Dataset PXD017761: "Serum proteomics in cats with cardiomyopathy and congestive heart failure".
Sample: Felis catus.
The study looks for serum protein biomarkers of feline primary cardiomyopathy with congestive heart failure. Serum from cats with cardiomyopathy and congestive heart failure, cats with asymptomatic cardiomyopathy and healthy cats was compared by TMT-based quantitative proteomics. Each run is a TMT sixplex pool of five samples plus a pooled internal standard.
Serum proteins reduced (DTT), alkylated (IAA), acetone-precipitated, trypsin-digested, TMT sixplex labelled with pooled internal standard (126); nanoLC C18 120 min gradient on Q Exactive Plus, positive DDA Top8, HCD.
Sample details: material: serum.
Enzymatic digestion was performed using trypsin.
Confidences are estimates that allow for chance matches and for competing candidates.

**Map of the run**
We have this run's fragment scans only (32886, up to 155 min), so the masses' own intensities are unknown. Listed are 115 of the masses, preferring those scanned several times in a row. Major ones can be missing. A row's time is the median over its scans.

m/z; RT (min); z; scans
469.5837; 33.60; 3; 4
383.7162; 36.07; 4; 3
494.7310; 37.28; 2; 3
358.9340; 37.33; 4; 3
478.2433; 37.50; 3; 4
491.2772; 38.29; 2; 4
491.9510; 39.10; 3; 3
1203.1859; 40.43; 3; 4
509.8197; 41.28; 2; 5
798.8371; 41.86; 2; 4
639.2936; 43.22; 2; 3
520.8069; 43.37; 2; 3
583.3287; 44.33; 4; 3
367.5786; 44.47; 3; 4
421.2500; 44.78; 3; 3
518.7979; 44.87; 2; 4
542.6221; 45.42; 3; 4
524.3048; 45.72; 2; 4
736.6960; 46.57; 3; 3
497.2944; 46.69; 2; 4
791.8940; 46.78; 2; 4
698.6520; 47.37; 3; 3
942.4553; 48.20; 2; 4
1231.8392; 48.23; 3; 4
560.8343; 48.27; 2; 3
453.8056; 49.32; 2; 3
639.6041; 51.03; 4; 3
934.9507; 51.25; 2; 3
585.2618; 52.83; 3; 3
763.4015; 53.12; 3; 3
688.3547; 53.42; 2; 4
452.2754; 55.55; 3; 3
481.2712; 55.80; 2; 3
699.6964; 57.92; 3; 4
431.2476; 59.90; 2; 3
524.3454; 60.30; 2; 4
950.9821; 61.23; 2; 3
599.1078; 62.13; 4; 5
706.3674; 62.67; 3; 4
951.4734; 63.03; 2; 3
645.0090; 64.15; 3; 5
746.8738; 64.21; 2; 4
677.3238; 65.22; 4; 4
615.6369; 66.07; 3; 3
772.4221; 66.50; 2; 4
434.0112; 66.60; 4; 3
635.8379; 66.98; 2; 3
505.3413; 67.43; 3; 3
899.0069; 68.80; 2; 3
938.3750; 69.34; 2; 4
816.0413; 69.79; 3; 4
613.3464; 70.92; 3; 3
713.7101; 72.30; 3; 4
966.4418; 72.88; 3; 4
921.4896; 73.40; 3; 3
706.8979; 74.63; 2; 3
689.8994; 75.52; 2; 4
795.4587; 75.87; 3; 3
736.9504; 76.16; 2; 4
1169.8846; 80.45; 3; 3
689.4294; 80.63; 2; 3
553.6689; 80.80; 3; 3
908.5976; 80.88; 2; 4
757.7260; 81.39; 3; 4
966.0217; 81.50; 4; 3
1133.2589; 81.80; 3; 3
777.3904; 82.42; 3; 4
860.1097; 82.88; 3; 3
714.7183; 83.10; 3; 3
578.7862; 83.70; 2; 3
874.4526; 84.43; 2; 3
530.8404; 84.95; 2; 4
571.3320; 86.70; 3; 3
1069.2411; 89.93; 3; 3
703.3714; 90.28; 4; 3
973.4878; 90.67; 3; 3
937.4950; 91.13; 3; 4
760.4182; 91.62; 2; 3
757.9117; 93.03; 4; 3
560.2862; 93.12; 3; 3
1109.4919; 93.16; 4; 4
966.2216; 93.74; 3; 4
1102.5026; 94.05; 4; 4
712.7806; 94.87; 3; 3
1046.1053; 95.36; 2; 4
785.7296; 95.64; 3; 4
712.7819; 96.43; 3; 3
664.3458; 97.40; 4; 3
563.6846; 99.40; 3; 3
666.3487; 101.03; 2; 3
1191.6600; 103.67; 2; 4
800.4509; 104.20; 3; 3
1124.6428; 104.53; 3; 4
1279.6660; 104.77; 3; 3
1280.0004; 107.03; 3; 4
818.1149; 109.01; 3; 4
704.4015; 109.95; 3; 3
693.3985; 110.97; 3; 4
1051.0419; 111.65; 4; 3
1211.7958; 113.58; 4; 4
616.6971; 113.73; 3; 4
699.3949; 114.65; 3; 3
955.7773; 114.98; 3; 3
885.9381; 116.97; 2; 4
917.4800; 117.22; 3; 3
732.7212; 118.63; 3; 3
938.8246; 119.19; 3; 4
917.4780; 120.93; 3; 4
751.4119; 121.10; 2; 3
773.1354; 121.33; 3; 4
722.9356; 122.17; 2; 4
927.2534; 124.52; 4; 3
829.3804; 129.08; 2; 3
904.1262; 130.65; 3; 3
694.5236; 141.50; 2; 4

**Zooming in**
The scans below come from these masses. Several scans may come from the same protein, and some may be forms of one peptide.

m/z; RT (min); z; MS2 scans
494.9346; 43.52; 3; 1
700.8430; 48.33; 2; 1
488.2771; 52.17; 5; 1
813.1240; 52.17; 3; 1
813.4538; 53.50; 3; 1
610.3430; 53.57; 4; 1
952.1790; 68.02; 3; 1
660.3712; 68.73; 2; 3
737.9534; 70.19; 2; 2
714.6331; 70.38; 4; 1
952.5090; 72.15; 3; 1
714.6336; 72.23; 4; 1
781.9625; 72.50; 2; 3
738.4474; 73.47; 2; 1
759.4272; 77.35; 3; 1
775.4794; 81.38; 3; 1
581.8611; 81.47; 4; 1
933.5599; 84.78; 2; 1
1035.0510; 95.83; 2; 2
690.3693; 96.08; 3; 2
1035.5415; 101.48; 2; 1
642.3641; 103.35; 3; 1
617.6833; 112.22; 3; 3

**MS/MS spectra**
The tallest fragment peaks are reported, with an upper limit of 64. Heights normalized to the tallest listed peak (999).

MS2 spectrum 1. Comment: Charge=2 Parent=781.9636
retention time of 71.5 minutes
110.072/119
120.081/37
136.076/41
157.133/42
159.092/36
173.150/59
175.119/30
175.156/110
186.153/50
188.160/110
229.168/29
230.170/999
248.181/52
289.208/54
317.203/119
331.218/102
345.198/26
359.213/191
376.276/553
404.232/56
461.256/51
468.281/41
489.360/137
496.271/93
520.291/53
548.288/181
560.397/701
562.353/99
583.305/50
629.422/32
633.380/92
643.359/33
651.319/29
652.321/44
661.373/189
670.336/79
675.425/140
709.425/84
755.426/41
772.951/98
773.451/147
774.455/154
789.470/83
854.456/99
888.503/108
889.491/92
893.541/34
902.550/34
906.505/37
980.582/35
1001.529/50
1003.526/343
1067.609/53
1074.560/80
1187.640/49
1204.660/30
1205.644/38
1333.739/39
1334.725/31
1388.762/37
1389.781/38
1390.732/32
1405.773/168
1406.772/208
Rank 1: [TMT6plex]-SSGSLLNN[Deamidated]AIK[TMT6plex] - 99%
Protein: Alpha-2-macroglobulin (A2M, A0ABI7YCN6)
What each peak is: cleaved tag 230.170, a1 289.208, b1 317.203, y1 376.276, b2 404.232, b3 461.256, y2 489.360, a4 520.291, b4 548.288, y3 560.397, a5 633.380, b5-18 643.359, b5 661.373, y4 675.425, parent-18^2 772.951, parent-17^2 773.451, b6 774.455, y5 789.470, b7 888.503, y6 902.550, b8 1003.526, b9 1074.560, b10 1187.640

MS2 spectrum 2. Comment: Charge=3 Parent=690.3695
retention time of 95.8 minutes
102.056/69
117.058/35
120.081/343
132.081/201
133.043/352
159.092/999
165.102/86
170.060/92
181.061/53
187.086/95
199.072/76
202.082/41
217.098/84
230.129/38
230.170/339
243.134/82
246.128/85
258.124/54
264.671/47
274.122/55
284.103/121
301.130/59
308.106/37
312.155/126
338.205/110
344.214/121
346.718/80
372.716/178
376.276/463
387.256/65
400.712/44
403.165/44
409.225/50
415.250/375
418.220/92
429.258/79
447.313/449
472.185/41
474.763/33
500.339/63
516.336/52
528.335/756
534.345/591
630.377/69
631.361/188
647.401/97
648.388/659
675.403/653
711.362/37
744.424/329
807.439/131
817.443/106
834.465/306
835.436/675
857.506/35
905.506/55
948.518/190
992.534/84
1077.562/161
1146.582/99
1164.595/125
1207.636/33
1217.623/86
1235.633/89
Rank 1: [TMT6plex]-NALFC[Carbamidomethyl]LESAWNSAK[TMT6plex] - 99%
Protein: Alpha-2-macroglobulin (A2M, A0ABI7YCN6)
What each peak is: immonium E 102.056, immonium F 120.081, immonium C(cam) 133.043, immonium W 159.092, internal NS 202.082, internal AW-28 230.129, cleaved tag 230.170, internal LE 243.134, internal C[Carbamidomethyl]L-28 246.128, internal AW 258.124, internal C[Carbamidomethyl]L 274.122, internal WN 301.130, internal FC[Carbamidomethyl] 308.106, b1 344.214, y1 376.276, a2 387.256, internal C[Carbamidomethyl]LE 403.165, y5-17^2 409.225, b2 415.250, y2 447.313, a3 500.339, y3-18 516.336, b3 528.335, y3 534.345, y4-18 630.377, y4-17 631.361, y4 648.388, b4 675.403, a5 807.439, y5-17 817.443, y5 834.465, b5 835.436, y6 905.506, b6 948.518, y7 992.534, b7 1077.562, b8-18 1146.582, b8 1164.595, a9 1207.636, b9-18 1217.623, b9 1235.633

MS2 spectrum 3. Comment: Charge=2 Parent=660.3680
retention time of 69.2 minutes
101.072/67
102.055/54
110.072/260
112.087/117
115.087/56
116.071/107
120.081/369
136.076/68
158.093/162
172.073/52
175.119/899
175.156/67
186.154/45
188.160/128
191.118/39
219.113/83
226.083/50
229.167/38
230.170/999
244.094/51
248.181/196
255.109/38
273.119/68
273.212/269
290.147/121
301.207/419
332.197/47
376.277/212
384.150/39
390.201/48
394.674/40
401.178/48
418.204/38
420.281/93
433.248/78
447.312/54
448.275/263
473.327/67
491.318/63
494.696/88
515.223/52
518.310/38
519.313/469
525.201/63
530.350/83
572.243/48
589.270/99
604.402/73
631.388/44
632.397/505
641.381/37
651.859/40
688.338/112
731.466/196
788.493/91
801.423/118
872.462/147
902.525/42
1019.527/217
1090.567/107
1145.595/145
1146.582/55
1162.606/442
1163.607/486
Rank 1: [TMT6plex]-AFALVGNQDR - 99%
Protein: Alpha-2-macroglobulin (A2M, A0ABI7YCN6)
What each peak is: immonium Q 101.072, immonium R-17 112.087, immonium F 120.081, y1-17 158.093, internal GN 172.073, y1 175.119, internal FA-28 191.118, internal FA 219.113, cleaved tag 230.170, internal QD 244.094, y2-17 273.119, a1 273.212, y2 290.147, b1 301.207, internal FAL 332.197, y3-17 401.178, y3 418.204, a2 420.281, b2 448.275, a3 491.318, y4-17 515.223, b3 519.313, y5-17 572.243, y5 589.270, a4 604.402, b4 632.397, parent-17^2 651.859, y6 688.338, b5 731.466, b6 788.493, y7 801.423, y8 872.462, b7 902.525, y9 1019.527

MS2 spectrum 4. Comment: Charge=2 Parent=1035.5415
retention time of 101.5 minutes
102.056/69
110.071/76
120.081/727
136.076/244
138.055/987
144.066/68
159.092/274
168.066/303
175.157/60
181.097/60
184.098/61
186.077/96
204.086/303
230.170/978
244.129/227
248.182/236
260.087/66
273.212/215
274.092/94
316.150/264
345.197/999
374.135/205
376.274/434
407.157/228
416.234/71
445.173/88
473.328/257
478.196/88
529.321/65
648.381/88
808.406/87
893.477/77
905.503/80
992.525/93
Compared with scan 2, the neutral mass is about 0.98 Da heavier. Shared peaks include that scan's y1, y4, y6 and y7. Shifted by that mass: scan 2's b1 to 345.197, b2 to 416.234, b3 to 529.321.
Rank 1: [TMT6plex]-N[Deamidated]ALFC[Carbamidomethyl]LESAWNSAK[TMT6plex] - 99%
Protein: Alpha-2-macroglobulin (A2M, A0ABI7YCN6)
What each peak is: immonium E 102.056, immonium F 120.081, immonium W 159.092, cleaved tag 230.170, b1 345.197, y1 376.274, b2 416.234, b3 529.321, y4 648.381, y6 905.503, y7 992.525

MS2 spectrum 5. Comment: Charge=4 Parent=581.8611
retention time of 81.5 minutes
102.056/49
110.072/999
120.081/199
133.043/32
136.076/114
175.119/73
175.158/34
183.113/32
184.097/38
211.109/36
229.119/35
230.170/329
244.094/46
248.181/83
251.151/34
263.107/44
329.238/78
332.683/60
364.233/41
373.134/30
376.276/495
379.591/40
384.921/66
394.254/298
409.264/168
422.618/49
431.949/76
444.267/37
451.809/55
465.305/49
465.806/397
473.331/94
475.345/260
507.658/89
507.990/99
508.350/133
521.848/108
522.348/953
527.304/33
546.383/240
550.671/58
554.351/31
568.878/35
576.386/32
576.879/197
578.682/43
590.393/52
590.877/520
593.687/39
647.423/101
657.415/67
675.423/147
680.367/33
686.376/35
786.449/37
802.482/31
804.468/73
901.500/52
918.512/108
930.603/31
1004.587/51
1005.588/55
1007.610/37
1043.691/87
Rank 1: [TMT6plex]-TK[TMT6plex]ELLHLLNEEAVK[TMT6plex] - 99%
Protein: Alpha-2-macroglobulin (A2M, A0ABI7YCN6)
What each peak is: immonium E 102.056, immonium H 110.072, cleaved tag 230.170, internal NE 244.094, internal LH 251.151, internal LLH 364.233, internal NEE 373.134, y1 376.276, b6^3 394.254, b3^2 409.264, b7^3 431.949, b4^2 465.806, y2 475.345, b9^3 507.658, b9^3+i 507.990, b5^2 522.348, y3 546.383, b10^3 550.671, b6^2 590.877, b11^3 593.687, b7^2 647.423, y4-18 657.415, y4 675.423, y5 804.468, y6 918.512, b4 930.603, b5 1043.691

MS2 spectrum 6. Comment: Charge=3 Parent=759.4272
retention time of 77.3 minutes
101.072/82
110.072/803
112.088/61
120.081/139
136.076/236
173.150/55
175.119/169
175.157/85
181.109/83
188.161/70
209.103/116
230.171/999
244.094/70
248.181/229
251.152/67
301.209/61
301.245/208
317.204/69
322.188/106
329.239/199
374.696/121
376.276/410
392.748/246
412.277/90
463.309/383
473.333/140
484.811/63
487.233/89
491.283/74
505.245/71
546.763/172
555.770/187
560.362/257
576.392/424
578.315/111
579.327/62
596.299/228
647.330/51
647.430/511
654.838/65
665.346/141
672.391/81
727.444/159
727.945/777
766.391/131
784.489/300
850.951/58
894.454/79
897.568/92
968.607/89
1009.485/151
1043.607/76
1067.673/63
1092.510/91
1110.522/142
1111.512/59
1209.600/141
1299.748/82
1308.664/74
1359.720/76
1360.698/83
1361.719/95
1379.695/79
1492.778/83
Rank 1: [TMT6plex]-GGFSSTQDTVVALHALSK[TMT6plex] - 99%
Protein: Alpha-2-macroglobulin (A2M, A0ABI7YCN6)
What each peak is: immonium Q 101.072, immonium H 110.072, immonium F 120.081, internal HA-28 181.109, internal HA 209.103, cleaved tag 230.171, internal QD 244.094, internal LH 251.152, internal ALH 322.188, y1 376.276, y5^2 392.748, y2 463.309, y7^2 484.811, b3 491.283, y3 576.392, b4 578.315, b5-18 647.330, y4 647.430, b5 665.346, b6 766.391, y5 784.489, b15^2 850.951, b7 894.454, y6 897.568, y7 968.607, b8 1009.485, y8 1067.673, b9-18 1092.510, b9 1110.522, b10 1209.600, b11 1308.664, b12 1379.695, b13 1492.778

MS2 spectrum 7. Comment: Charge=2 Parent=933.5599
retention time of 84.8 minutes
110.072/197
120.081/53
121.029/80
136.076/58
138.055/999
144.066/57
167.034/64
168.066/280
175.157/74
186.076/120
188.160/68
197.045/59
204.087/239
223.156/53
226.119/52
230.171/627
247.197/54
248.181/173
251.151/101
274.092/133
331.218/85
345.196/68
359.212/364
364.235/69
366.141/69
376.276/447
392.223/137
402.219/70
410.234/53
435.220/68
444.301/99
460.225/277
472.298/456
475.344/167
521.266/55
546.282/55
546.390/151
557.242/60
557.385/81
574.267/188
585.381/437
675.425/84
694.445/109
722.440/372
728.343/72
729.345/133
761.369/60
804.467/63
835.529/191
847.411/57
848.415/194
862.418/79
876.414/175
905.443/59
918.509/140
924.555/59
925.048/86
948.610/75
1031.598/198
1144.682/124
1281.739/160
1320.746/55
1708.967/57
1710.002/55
Against scan 5, this peptide measures about 458.31 Da lighter. The peaks in common include that scan's y1, y2, y4, y5 and y6. Moved by the same mass: that scan's b4 to 472.298 (b2 here), b5 to 585.381 (b3 here).
Rank 1: [TMT6plex]-ELLHLLNEEAVK[TMT6plex] - 99%
Protein: Alpha-2-macroglobulin (A2M, A0ABI7YCN6)
What each peak is: immonium H 110.072, internal LH-28 223.156, cleaved tag 230.171, internal LH 251.151, a1 331.218, b1 359.212, internal LLH 364.235, y1 376.276, a2 444.301, b2 472.298, y2 475.344, a3 557.385, b3 585.381, y4 675.425, a4 694.445, b4 722.440, y5 804.467, b5 835.529, y6 918.509, parent-18^2 924.555, parent-17^2 925.048, b6 948.610, y7 1031.598, y8 1144.682, y9 1281.739, b9 1320.746

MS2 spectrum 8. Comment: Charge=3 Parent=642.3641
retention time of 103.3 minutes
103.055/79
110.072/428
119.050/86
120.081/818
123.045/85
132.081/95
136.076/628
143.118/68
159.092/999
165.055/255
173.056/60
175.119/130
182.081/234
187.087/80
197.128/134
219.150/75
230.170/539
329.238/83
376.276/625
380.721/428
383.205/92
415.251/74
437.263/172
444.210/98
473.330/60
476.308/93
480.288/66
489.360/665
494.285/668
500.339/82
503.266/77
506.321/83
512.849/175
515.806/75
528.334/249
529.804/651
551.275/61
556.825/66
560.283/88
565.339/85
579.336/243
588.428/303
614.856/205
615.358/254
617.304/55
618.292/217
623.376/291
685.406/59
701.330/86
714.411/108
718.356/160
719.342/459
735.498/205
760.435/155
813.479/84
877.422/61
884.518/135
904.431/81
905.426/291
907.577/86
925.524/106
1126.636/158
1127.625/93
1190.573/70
Rank 1: [TMT6plex]-SEGN[Deamidated]TWLTAFVLK[TMT6plex] - 98%
Protein: Alpha-2-macroglobulin (A2M, A0ABI7YCN6)
What each peak is: immonium F 120.081, immonium W 159.092, cleaved tag 230.170, y1 376.276, y2 489.360, b3 503.266, y3 588.428, b4 618.292, b5-18 701.330, b5 719.342, y4 735.498, a6 877.422, b6 905.426, y6 907.577

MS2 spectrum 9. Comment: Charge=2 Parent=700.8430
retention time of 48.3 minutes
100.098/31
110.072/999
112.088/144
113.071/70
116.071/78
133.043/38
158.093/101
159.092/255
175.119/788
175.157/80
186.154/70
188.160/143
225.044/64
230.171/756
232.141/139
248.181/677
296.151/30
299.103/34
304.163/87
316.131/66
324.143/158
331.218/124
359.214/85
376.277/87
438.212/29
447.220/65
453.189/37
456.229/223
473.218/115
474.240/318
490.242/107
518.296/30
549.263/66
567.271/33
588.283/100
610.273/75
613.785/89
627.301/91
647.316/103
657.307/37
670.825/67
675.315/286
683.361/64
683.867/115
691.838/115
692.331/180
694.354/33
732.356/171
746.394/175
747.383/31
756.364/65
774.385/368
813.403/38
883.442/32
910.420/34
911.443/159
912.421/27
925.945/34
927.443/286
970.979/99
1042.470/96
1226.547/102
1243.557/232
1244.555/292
Rank 1: [TMT6plex]-EDNSVHWER - 99%
Protein: Alpha-2-macroglobulin (A2M, A0ABI7YCN6)
What each peak is: immonium H 110.072, immonium R-17 112.088, y1-17 158.093, immonium W 159.092, y1 175.119, cleaved tag 230.171, internal HW-28 296.151, y2 304.163, internal WE 316.131, internal HW 324.143, a1 331.218, b1 359.214, internal NSVH 438.212, b6-18^2 447.220, internal HWE 453.189, b6^2 456.229, y3-17 473.218, b2 474.240, y3 490.242, b7^2 549.263, b3 588.283, y4-17 610.273, b8^2 613.785, y4 627.301, a4 647.316, b4-18 657.307, b4 675.315, parent-18^2 691.838, parent-17^2 692.331, a5 746.394, b5 774.385, y6 813.403, a6 883.442, y7-17 910.420, b6 911.443, y7 927.443, y8 1042.470

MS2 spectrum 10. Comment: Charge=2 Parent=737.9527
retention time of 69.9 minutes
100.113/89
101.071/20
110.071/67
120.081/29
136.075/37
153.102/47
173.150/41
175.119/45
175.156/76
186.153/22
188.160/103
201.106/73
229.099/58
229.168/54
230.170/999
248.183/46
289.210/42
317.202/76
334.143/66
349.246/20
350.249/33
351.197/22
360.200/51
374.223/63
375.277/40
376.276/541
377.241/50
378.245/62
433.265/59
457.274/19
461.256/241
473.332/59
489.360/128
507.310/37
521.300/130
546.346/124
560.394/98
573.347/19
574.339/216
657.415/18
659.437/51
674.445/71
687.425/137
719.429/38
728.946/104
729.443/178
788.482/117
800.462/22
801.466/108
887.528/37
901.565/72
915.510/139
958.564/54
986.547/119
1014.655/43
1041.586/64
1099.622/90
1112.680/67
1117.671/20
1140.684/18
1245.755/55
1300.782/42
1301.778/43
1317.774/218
Relative to scan 1, this peptide measures about 88.02 Da lighter. The peaks in common include that scan's b1, y1, y2 and y3. Shifted by that mass: scan 1's b8 to 915.510 (b7 here), b9 to 986.547 (b8 here), b10 to 1099.622 (b9 here).
Rank 1: [TMT6plex]-SGSLLNNAIK[TMT6plex] - 99%
Protein: Alpha-2-macroglobulin (A2M, A0ABI7YCN6)
What each peak is: cleaved tag 230.170, a1 289.210, b1 317.202, b2 374.223, y1 376.276, a3 433.265, b3 461.256, y2 489.360, a4 546.346, y3 560.394, b4 574.339, y4-17 657.415, y4 674.445, b5 687.425, parent-18^2 728.946, parent-17^2 729.443, y5 788.482, b6 801.466, y6 901.565, b7 915.510, b8 986.547, y7 1014.655, b9 1099.622, y9-18 1140.684

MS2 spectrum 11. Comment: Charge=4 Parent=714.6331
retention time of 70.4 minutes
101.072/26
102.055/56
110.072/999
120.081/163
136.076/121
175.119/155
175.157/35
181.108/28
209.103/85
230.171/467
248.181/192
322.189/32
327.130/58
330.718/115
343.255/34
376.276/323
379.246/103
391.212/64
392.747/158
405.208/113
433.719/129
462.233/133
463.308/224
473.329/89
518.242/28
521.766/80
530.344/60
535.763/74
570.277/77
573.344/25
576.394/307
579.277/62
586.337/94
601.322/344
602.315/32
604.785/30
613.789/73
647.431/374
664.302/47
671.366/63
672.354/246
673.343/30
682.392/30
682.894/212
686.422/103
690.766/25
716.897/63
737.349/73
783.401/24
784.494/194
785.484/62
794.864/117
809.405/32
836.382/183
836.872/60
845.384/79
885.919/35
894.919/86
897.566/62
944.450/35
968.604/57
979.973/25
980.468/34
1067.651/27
Compared with scan 6, this peptide measures about 579.24 Da heavier. Recurring here: that scan's y1, y2, y3, y4, y5, y5^2, y6 and y7.
Rank 1: [TMT6plex]-QQN[Deamidated]AHGGFSSTQDTVVALHALSK[TMT6plex] - 65%; or [TMT6plex]-Q[Deamidated]QNAHGGFSSTQDTVVALHALSK[TMT6plex] - 25%; or [TMT6plex]-QQ[Deamidated]NAHGGFSSTQDTVVALHALSK[TMT6plex] - 5%
Protein: Alpha-2-macroglobulin (A2M, A0ABI7YCN6)
What each peak is for the leading candidate: immonium Q 101.072, immonium H 110.072, immonium F 120.081, internal AH-28 181.108, internal AH 209.103, cleaved tag 230.171, internal ALH 322.189, y1 376.276, y5^2 392.747, b5^2 405.208, b6^2 433.719, b7^2 462.233, y2 463.308, b8^2 535.763, b9-18^2 570.277, y3 576.394, b9^2 579.277, b3 601.322, b10-18^2 613.789, y4 647.431, b11-18^2 664.302, b4 672.354, b12^2 737.349, y5 784.494, b13^2 794.864, b5 809.405, b14-18^2 836.382, b14-17^2 836.872, b14^2 845.384, b15-18^2 885.919, b15^2 894.919, y6 897.566, b16^2 944.450, y7 968.604, b17^2 979.973, b17^2+i 980.468

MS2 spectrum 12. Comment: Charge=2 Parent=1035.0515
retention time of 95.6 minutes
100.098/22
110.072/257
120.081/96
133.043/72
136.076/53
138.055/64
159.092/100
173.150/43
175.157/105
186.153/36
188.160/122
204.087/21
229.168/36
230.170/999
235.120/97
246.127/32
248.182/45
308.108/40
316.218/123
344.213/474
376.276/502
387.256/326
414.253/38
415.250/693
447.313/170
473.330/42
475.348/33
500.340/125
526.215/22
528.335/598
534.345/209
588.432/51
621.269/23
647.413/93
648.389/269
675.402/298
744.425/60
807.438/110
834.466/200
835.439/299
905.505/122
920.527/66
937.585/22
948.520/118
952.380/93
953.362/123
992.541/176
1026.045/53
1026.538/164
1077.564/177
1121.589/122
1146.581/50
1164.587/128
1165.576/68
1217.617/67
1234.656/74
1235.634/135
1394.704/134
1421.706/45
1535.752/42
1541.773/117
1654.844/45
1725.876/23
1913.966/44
The same neutral mass as scan 2, in a different charge state and at about the same time. Shared peaks include scan 2's b9, y1, y2, y3, y4, y5, y6 and y7.
Rank 1: [TMT6plex]-NALFC[Carbamidomethyl]LESAWNSAK[TMT6plex] - 99%
Protein: Alpha-2-macroglobulin (A2M, A0ABI7YCN6)
What each peak is: immonium F 120.081, immonium C(cam) 133.043, immonium W 159.092, cleaved tag 230.170, internal FC[Carbamidomethyl] 308.108, a1 316.218, b1 344.213, y1 376.276, a2 387.256, b2 415.250, y2 447.313, a3 500.340, b3 528.335, y3 534.345, a4 647.413, y4 648.389, b4 675.402, a5 807.438, y5 834.466, b5 835.439, y6 905.505, a6 920.527, b6 948.520, y7 992.541, parent-18^2 1026.045, parent-17^2 1026.538, b7 1077.564, y8 1121.589, b8-18 1146.581, b8 1164.587, b9-18 1217.617, y9 1234.656, b9 1235.634, y10 1394.704, b10 1421.706, b11 1535.752, y11 1541.773, y12 1654.844, y13 1725.876

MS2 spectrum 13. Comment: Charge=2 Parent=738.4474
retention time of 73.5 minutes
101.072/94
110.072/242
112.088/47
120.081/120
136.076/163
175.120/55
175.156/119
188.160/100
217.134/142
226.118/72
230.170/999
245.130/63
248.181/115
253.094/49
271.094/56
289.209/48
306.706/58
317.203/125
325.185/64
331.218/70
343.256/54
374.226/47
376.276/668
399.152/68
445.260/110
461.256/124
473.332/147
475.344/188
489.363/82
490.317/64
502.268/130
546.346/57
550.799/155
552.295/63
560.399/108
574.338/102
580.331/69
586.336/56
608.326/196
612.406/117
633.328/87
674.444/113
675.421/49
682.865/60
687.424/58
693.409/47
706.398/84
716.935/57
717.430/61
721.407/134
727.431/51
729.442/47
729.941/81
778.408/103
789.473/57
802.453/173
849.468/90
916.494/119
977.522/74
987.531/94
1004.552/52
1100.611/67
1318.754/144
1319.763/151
Compared with scan 10, the neutral mass is about 0.99 Da heavier. Recurring here: scan 10's b2, b3, b4, b5, y1, y2, y3 and y4. Moved by the same mass: that scan's b6 to 802.453, b7 to 916.494, b8 to 987.531, b9 to 1100.611, y5 to 789.473.
Rank 1: [TMT6plex]-SGSLLN[Deamidated]NAIK[TMT6plex] - 98%
Protein: Alpha-2-macroglobulin (A2M, A0ABI7YCN6)
What each peak is: cleaved tag 230.170, a1 289.209, b1 317.203, b2 374.226, y1 376.276, b3 461.256, y2 489.363, a4 546.346, y3 560.399, b4 574.338, y4 674.444, b5 687.424, parent-18^2 729.442, parent-17^2 729.941, y5 789.473, b6 802.453, b7 916.494, b8 987.531, b9 1100.611

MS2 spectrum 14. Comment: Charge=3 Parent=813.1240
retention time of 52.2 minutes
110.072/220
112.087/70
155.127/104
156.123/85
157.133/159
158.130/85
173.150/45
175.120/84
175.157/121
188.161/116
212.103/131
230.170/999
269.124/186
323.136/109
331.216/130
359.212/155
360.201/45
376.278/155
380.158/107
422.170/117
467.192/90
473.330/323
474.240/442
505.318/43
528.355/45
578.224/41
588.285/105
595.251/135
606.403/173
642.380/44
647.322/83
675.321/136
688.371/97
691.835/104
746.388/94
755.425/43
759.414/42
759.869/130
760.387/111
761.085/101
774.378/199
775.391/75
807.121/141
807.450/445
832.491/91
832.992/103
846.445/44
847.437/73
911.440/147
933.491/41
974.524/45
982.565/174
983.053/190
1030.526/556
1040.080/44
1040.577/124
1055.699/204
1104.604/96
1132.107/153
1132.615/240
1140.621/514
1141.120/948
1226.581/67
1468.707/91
Relative to scan 9, this peptide measures about 1036.68 Da heavier. Shared peaks include that scan's b1, b2, b3, b4, b5 and b6.
Rank 1: [TMT6plex]-EDNSVHWERPQK[TMT6plex]PK[TMT6plex] - 99%
Protein: Alpha-2-macroglobulin (A2M, A0ABI7YCN6)
What each peak is: immonium H 110.072, immonium R-17 112.087, cleaved tag 230.170, a1 331.216, b1 359.212, y1 376.278, y2 473.330, b2 474.240, y5^2 528.355, b3 588.285, y6^2 606.403, a4 647.322, b4 675.321, b9^2 691.835, a5 746.388, b5 774.378, parent-18^3 807.121, parent-17^3 807.450, y9^2 832.491, y9^2+i 832.992, b6 911.440, b12-17^2 974.524, y12^2 982.565, y13^2 1040.080, y5 1055.699, b8 1226.581

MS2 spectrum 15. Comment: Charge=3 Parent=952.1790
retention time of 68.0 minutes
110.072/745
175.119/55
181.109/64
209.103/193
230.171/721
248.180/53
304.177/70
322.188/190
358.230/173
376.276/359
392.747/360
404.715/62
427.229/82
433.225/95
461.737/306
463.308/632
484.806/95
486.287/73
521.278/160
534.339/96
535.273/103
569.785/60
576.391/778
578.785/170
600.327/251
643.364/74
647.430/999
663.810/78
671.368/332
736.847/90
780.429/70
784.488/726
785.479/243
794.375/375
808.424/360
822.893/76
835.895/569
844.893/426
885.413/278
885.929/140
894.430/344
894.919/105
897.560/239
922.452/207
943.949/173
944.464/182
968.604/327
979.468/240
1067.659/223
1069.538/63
Against scan 6, this peptide measures about 578.26 Da heavier. The peaks in common include scan 6's y3, y4, y5, y5^2, y6, y7, y7^2 and y8. Moved by the same mass: scan 6's b3 to 1069.538 (b8 here).
Rank 1: [TMT6plex]-QQNAHGGFSSTQDTVVALHALSK[TMT6plex] - 99%
Protein: Alpha-2-macroglobulin (A2M, A0ABI7YCN6)
What each peak is: immonium H 110.072, internal AH-28 181.109, internal AH 209.103, cleaved tag 230.171, internal ALH 322.188, b1 358.230, y1 376.276, y5^2 392.747, b5^2 404.715, b6^2 433.225, b7^2 461.737, y2 463.308, y7^2 484.806, b2 486.287, y8^2 534.339, b8^2 535.273, b9-18^2 569.785, y3 576.391, b9^2 578.785, b3 600.327, y4 647.430, b11-18^2 663.810, b4 671.368, b12^2 736.847, a5 780.429, y5 784.488, b13^2 794.375, b5 808.424, b14-18^2 835.895, b14^2 844.893, b15-18^2 885.413, b15-17^2 885.929, b15^2 894.430, y6 897.560, b7 922.452, b16^2 943.949, y7 968.604, b17^2 979.468, y8 1067.659, b8 1069.538

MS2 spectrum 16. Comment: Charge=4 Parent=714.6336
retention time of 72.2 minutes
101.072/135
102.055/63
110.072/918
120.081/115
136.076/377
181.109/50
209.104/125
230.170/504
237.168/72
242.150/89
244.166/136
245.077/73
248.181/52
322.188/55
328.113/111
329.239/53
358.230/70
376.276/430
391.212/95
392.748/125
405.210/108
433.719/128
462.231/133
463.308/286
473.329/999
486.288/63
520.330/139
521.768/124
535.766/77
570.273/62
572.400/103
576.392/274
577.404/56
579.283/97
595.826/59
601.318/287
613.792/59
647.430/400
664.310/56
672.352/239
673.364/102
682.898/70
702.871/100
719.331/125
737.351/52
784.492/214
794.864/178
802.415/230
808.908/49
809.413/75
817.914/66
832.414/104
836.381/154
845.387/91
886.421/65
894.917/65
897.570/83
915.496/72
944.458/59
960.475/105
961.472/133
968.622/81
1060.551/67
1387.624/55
Against scan 15, this peptide measures about 0.99 Da heavier. The peaks in common include scan 15's b2, y1, y2, y3, y4, y5, y5^2 and y6. Shifted by that mass, divided by the ion's charge: that scan's b3 to 601.318, b4 to 672.352, b5 to 809.413, b5^2 to 405.210, b6^2 to 433.719.
Rank 1: [TMT6plex]-QQN[Deamidated]AHGGFSSTQDTVVALHALSK[TMT6plex] - 98%
Protein: Alpha-2-macroglobulin (A2M, A0ABI7YCN6)
What each peak is: immonium Q 101.072, immonium H 110.072, immonium F 120.081, internal AH-28 181.109, internal AH 209.104, cleaved tag 230.170, internal ALH 322.188, b1 358.230, y1 376.276, y5^2 392.748, b5^2 405.210, b6^2 433.719, b7^2 462.231, y2 463.308, b2 486.288, b8^2 535.766, b9-18^2 570.273, y3 576.392, b9^2 579.283, b3 601.318, b10-18^2 613.792, y4 647.430, b11-18^2 664.310, b4 672.352, b12^2 737.351, y5 784.492, b13^2 794.864, b5 809.413, b14-18^2 836.381, b14^2 845.387, b15^2 894.917, y6 897.570, b16^2 944.458

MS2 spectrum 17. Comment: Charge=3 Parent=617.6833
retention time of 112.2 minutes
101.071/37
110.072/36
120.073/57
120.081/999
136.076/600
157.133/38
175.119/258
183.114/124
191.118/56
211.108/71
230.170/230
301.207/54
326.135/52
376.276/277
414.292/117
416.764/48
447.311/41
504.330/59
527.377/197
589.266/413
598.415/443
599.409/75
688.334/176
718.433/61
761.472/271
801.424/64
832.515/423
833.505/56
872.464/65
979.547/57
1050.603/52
Compared with scan 3, this peptide measures about 531.31 Da heavier. Recurring here: scan 3's b1, y1, y5, y6, y7 and y8.
Rank 1: [TMT6plex]-ALLAYAFALVGNQDR - 99%
Protein: Alpha-2-macroglobulin (A2M, A0ABI7YCN6)
What each peak is: immonium Q 101.071, immonium F 120.081, immonium Y 136.076, y1 175.119, cleaved tag 230.170, b1 301.207, b2 414.292, b3 527.377, y5 589.266, b4 598.415, y6 688.334, b5 761.472, y7 801.424, b6 832.515, y8 872.464

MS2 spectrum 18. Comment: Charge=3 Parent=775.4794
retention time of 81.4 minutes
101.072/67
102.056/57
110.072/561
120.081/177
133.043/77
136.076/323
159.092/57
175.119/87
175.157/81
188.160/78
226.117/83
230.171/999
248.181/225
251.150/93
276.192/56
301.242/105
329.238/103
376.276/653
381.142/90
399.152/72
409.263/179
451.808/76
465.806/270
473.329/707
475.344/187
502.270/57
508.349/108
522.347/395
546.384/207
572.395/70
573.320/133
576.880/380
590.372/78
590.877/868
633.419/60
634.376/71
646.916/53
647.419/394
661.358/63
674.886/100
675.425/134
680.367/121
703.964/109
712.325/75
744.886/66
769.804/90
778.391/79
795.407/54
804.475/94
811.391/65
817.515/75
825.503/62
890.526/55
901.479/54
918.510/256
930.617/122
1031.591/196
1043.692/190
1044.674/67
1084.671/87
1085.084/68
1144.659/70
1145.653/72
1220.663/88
The same neutral mass as scan 5, at another charge and at about the same time. Recurring here: scan 5's b6^2, b7^2, y1, y2, y3, y4, y5 and y6.
Rank 1: [TMT6plex]-TK[TMT6plex]ELLHLLNEEAVK[TMT6plex] - 99%
Protein: Alpha-2-macroglobulin (A2M, A0ABI7YCN6)
What each peak is: immonium E 102.056, immonium H 110.072, cleaved tag 230.171, internal LH 251.150, y1 376.276, b3^2 409.263, b4^2 465.806, y2 475.344, b5^2 522.347, y3 546.384, b6^2 590.877, b7^2 647.419, y4 675.425, b8^2 703.964, parent-17^3 769.804, y5 804.475, b3 817.515, b10^2 825.503, y6-17 901.479, y6 918.510, y7 1031.591, b5 1043.692

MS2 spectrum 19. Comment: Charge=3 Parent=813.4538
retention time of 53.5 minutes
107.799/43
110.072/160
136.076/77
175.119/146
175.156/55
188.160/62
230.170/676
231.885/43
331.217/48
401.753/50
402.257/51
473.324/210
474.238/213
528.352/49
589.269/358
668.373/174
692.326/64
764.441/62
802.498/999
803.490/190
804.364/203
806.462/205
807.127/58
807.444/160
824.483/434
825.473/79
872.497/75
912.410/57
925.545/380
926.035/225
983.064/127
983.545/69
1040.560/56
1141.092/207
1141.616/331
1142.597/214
Compared with scan 14, the neutral mass is about 0.99 Da heavier. Recurring here: scan 14's b2, y2 and y5^2. Shifted by that mass, divided by the ion's charge: that scan's b3 to 589.269, b6 to 912.410, b9^2 to 692.326, y12^2 to 983.064, y13^2 to 1040.560.
Rank 1: [TMT6plex]-EDN[Deamidated]SVHWERPQK[TMT6plex]PK[TMT6plex] - 75%
Protein: Alpha-2-macroglobulin (A2M, A0ABI7YCN6), if the peptide is right
What each peak is: immonium H 110.072, cleaved tag 230.170, a1 331.217, y2 473.324, b2 474.238, y5^2 528.352, b3 589.269, b9^2 692.326, parent-18^3 807.444, b6 912.410, y11^2 925.545, y12^2 983.064, y13^2 1040.560

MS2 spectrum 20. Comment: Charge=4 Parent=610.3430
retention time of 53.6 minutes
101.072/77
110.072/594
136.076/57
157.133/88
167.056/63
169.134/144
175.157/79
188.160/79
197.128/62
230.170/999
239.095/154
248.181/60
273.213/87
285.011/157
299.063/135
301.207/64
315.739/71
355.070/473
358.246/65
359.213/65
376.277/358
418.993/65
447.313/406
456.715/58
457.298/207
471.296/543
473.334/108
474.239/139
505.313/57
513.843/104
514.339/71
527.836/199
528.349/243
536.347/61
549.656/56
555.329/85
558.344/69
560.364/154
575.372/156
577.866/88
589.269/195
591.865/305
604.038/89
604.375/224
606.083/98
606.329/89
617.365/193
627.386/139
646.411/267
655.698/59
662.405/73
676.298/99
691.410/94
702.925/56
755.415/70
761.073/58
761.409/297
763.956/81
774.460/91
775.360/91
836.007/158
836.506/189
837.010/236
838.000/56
Relative to scan 14, this peptide measures about 0.99 Da heavier. Shared peaks include that scan's b1, b2, y1, y2 and y5^2. Shifted by that mass: that scan's b3 to 589.269, b4 to 676.298, b5 to 775.360.
Rank 1: [TMT6plex]-EDN[Deamidated]SVHWERPQK[TMT6plex]PK[TMT6plex] - 99%
Protein: Alpha-2-macroglobulin (A2M, A0ABI7YCN6)
What each peak is: immonium Q 101.072, immonium H 110.072, cleaved tag 230.170, b1 359.213, y1 376.277, b6^2 456.715, y2 473.334, b2 474.239, y5^2 528.349, y9^3 555.329, b3 589.269, parent-17^4 606.083, parent-17^4+i 606.329, y11^3 617.365, y12^3 655.698, y7-17^2 662.405, b4 676.298, y8^2 763.956, b5 775.360

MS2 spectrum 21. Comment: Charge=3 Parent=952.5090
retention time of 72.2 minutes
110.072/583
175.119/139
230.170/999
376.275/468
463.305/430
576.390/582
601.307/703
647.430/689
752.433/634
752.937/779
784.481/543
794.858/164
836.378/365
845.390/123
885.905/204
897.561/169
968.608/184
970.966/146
The same neutral mass as scan 16, at another charge and at about the same time. Shared peaks include that scan's b13^2, b14^2, y1, y2, y3, y4, y5 and y6.
Rank 1: [TMT6plex]-QQN[Deamidated]AHGGFSSTQDTVVALHALSK[TMT6plex] - 75%; or [TMT6plex]-QQ[Deamidated]NAHGGFSSTQDTVVALHALSK[TMT6plex] - 5%
Protein: Alpha-2-macroglobulin (A2M, A0ABI7YCN6)
What each peak is for the leading candidate: immonium H 110.072, cleaved tag 230.170, y1 376.275, y2 463.305, y3 576.390, b3 601.307, y4 647.430, y5 784.481, b13^2 794.858, b14-18^2 836.378, b14^2 845.390, b15-18^2 885.905, y6 897.561, y7 968.608, b17-18^2 970.966

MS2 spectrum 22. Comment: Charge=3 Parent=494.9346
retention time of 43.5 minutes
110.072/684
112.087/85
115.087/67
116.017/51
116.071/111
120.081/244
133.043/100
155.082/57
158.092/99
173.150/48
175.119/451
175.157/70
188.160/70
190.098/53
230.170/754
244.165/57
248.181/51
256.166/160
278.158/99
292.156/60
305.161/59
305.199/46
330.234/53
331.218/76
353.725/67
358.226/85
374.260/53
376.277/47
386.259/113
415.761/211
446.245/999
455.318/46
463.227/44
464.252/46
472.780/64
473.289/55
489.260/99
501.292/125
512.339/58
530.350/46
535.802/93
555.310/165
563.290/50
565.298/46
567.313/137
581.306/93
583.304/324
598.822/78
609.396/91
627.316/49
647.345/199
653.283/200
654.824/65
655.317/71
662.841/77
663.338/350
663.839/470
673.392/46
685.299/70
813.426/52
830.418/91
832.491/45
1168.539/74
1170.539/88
Rank 1: [TMT6plex]-QK[TMT6plex]DNGC[Carbamidomethyl]FR - 99%
Protein: Alpha-2-macroglobulin (A2M, A0ABI7YCN6)
What each peak is: immonium R-17 112.087, immonium F 120.081, immonium C(cam) 133.043, y1-17 158.092, y1 175.119, cleaved tag 230.170, y2-17 305.161, a1 330.234, b1 358.226, b3^2 415.761, b4^2 472.780, parent-17^3 489.260, b5^2 501.292, y7^2 563.290, b6^2 581.306, y5 653.283

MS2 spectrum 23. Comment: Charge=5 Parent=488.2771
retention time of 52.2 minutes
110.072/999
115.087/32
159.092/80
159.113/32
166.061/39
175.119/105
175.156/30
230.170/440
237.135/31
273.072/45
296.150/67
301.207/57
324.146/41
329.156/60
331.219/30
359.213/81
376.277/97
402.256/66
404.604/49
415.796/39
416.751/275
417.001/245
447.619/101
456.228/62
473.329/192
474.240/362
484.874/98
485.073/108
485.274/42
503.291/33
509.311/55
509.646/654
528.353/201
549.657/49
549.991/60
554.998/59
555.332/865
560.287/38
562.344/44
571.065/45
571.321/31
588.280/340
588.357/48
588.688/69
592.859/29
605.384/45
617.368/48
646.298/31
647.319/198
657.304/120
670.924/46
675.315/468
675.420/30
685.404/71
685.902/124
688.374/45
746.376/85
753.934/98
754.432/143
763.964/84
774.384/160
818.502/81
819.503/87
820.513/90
The same neutral mass as scan 14, in a different charge state and at about the same time. The peaks in common include that scan's b1, b2, b3, b4, b5, y1, y2 and y5^2.
Rank 1: [TMT6plex]-EDNSVHWERPQK[TMT6plex]PK[TMT6plex] - 99%
Protein: Alpha-2-macroglobulin (A2M, A0ABI7YCN6)
What each peak is: immonium H 110.072, immonium W 159.092, cleaved tag 230.170, internal VH 237.135, internal HW-28 296.150, internal HW 324.146, a1 331.219, b1 359.213, y1 376.277, y6^3 404.604, y3^2 415.796, y7^3 447.619, b6^2 456.228, y2 473.329, b2 474.240, parent-17^5 484.874, parent-17^5+i 485.073, parent-17^5+2i 485.274, y8^3 509.646, y5^2 528.353, y9^3 555.332, a3 560.287, b3 588.280, y10^3 588.357, y10^3+i 588.688, y11^3 617.368, a4 647.319, b4-18 657.304, y7^2 670.924, b4 675.315, y8^2 763.964, b5 774.384

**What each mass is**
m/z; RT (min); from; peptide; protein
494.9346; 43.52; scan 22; [TMT6plex]-QK[TMT6plex]DNGC[Carbamidomethyl]FR; A2M
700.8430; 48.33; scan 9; [TMT6plex]-EDNSVHWER; A2M
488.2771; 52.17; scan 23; [TMT6plex]-EDNSVHWERPQK[TMT6plex]PK[TMT6plex]; A2M
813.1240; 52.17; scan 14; [TMT6plex]-EDNSVHWERPQK[TMT6plex]PK[TMT6plex]; A2M
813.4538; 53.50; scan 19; [TMT6plex]-EDN[Deamidated]SVHWERPQK[TMT6plex]PK[TMT6plex] (uncertain); A2M, if the peptide is right
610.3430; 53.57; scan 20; [TMT6plex]-EDN[Deamidated]SVHWERPQK[TMT6plex]PK[TMT6plex]; A2M
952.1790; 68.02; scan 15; [TMT6plex]-QQNAHGGFSSTQDTVVALHALSK[TMT6plex]; A2M
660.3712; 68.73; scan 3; [TMT6plex]-AFALVGNQDR; A2M
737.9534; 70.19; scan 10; [TMT6plex]-SGSLLNNAIK[TMT6plex]; A2M
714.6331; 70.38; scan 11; [TMT6plex]-QQN[Deamidated]AHGGFSSTQDTVVALHALSK[TMT6plex] (site uncertain); A2M
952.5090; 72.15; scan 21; [TMT6plex]-QQN[Deamidated]AHGGFSSTQDTVVALHALSK[TMT6plex] (site uncertain); A2M
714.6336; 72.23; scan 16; [TMT6plex]-QQN[Deamidated]AHGGFSSTQDTVVALHALSK[TMT6plex]; A2M
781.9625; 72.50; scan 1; [TMT6plex]-SSGSLLNN[Deamidated]AIK[TMT6plex]; A2M
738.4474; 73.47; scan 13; [TMT6plex]-SGSLLN[Deamidated]NAIK[TMT6plex]; A2M
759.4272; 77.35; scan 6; [TMT6plex]-GGFSSTQDTVVALHALSK[TMT6plex]; A2M
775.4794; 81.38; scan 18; [TMT6plex]-TK[TMT6plex]ELLHLLNEEAVK[TMT6plex]; A2M
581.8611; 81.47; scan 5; [TMT6plex]-TK[TMT6plex]ELLHLLNEEAVK[TMT6plex]; A2M
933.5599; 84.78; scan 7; [TMT6plex]-ELLHLLNEEAVK[TMT6plex]; A2M
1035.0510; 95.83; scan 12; [TMT6plex]-NALFC[Carbamidomethyl]LESAWNSAK[TMT6plex]; A2M
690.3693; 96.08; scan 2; [TMT6plex]-NALFC[Carbamidomethyl]LESAWNSAK[TMT6plex]; A2M
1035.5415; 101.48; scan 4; [TMT6plex]-N[Deamidated]ALFC[Carbamidomethyl]LESAWNSAK[TMT6plex]; A2M
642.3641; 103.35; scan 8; [TMT6plex]-SEGN[Deamidated]TWLTAFVLK[TMT6plex]; A2M
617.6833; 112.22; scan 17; [TMT6plex]-ALLAYAFALVGNQDR; A2M

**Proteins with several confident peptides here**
- Scans 1, 2, 3, 4, 5, 6, 7, 8, 9, 10, 11, 12, 13, 14, 15, 16, 17, 18, 20, 21, 22 and 23: 13 peptides of Alpha-2-macroglobulin (A2M, A0ABI7YCN6). These scans cover residues 1025-1037, 1064-1082, 1113-1126, 1138-1180 and 1231-1253 of its 1464 residues. Scan 19 may belong here too.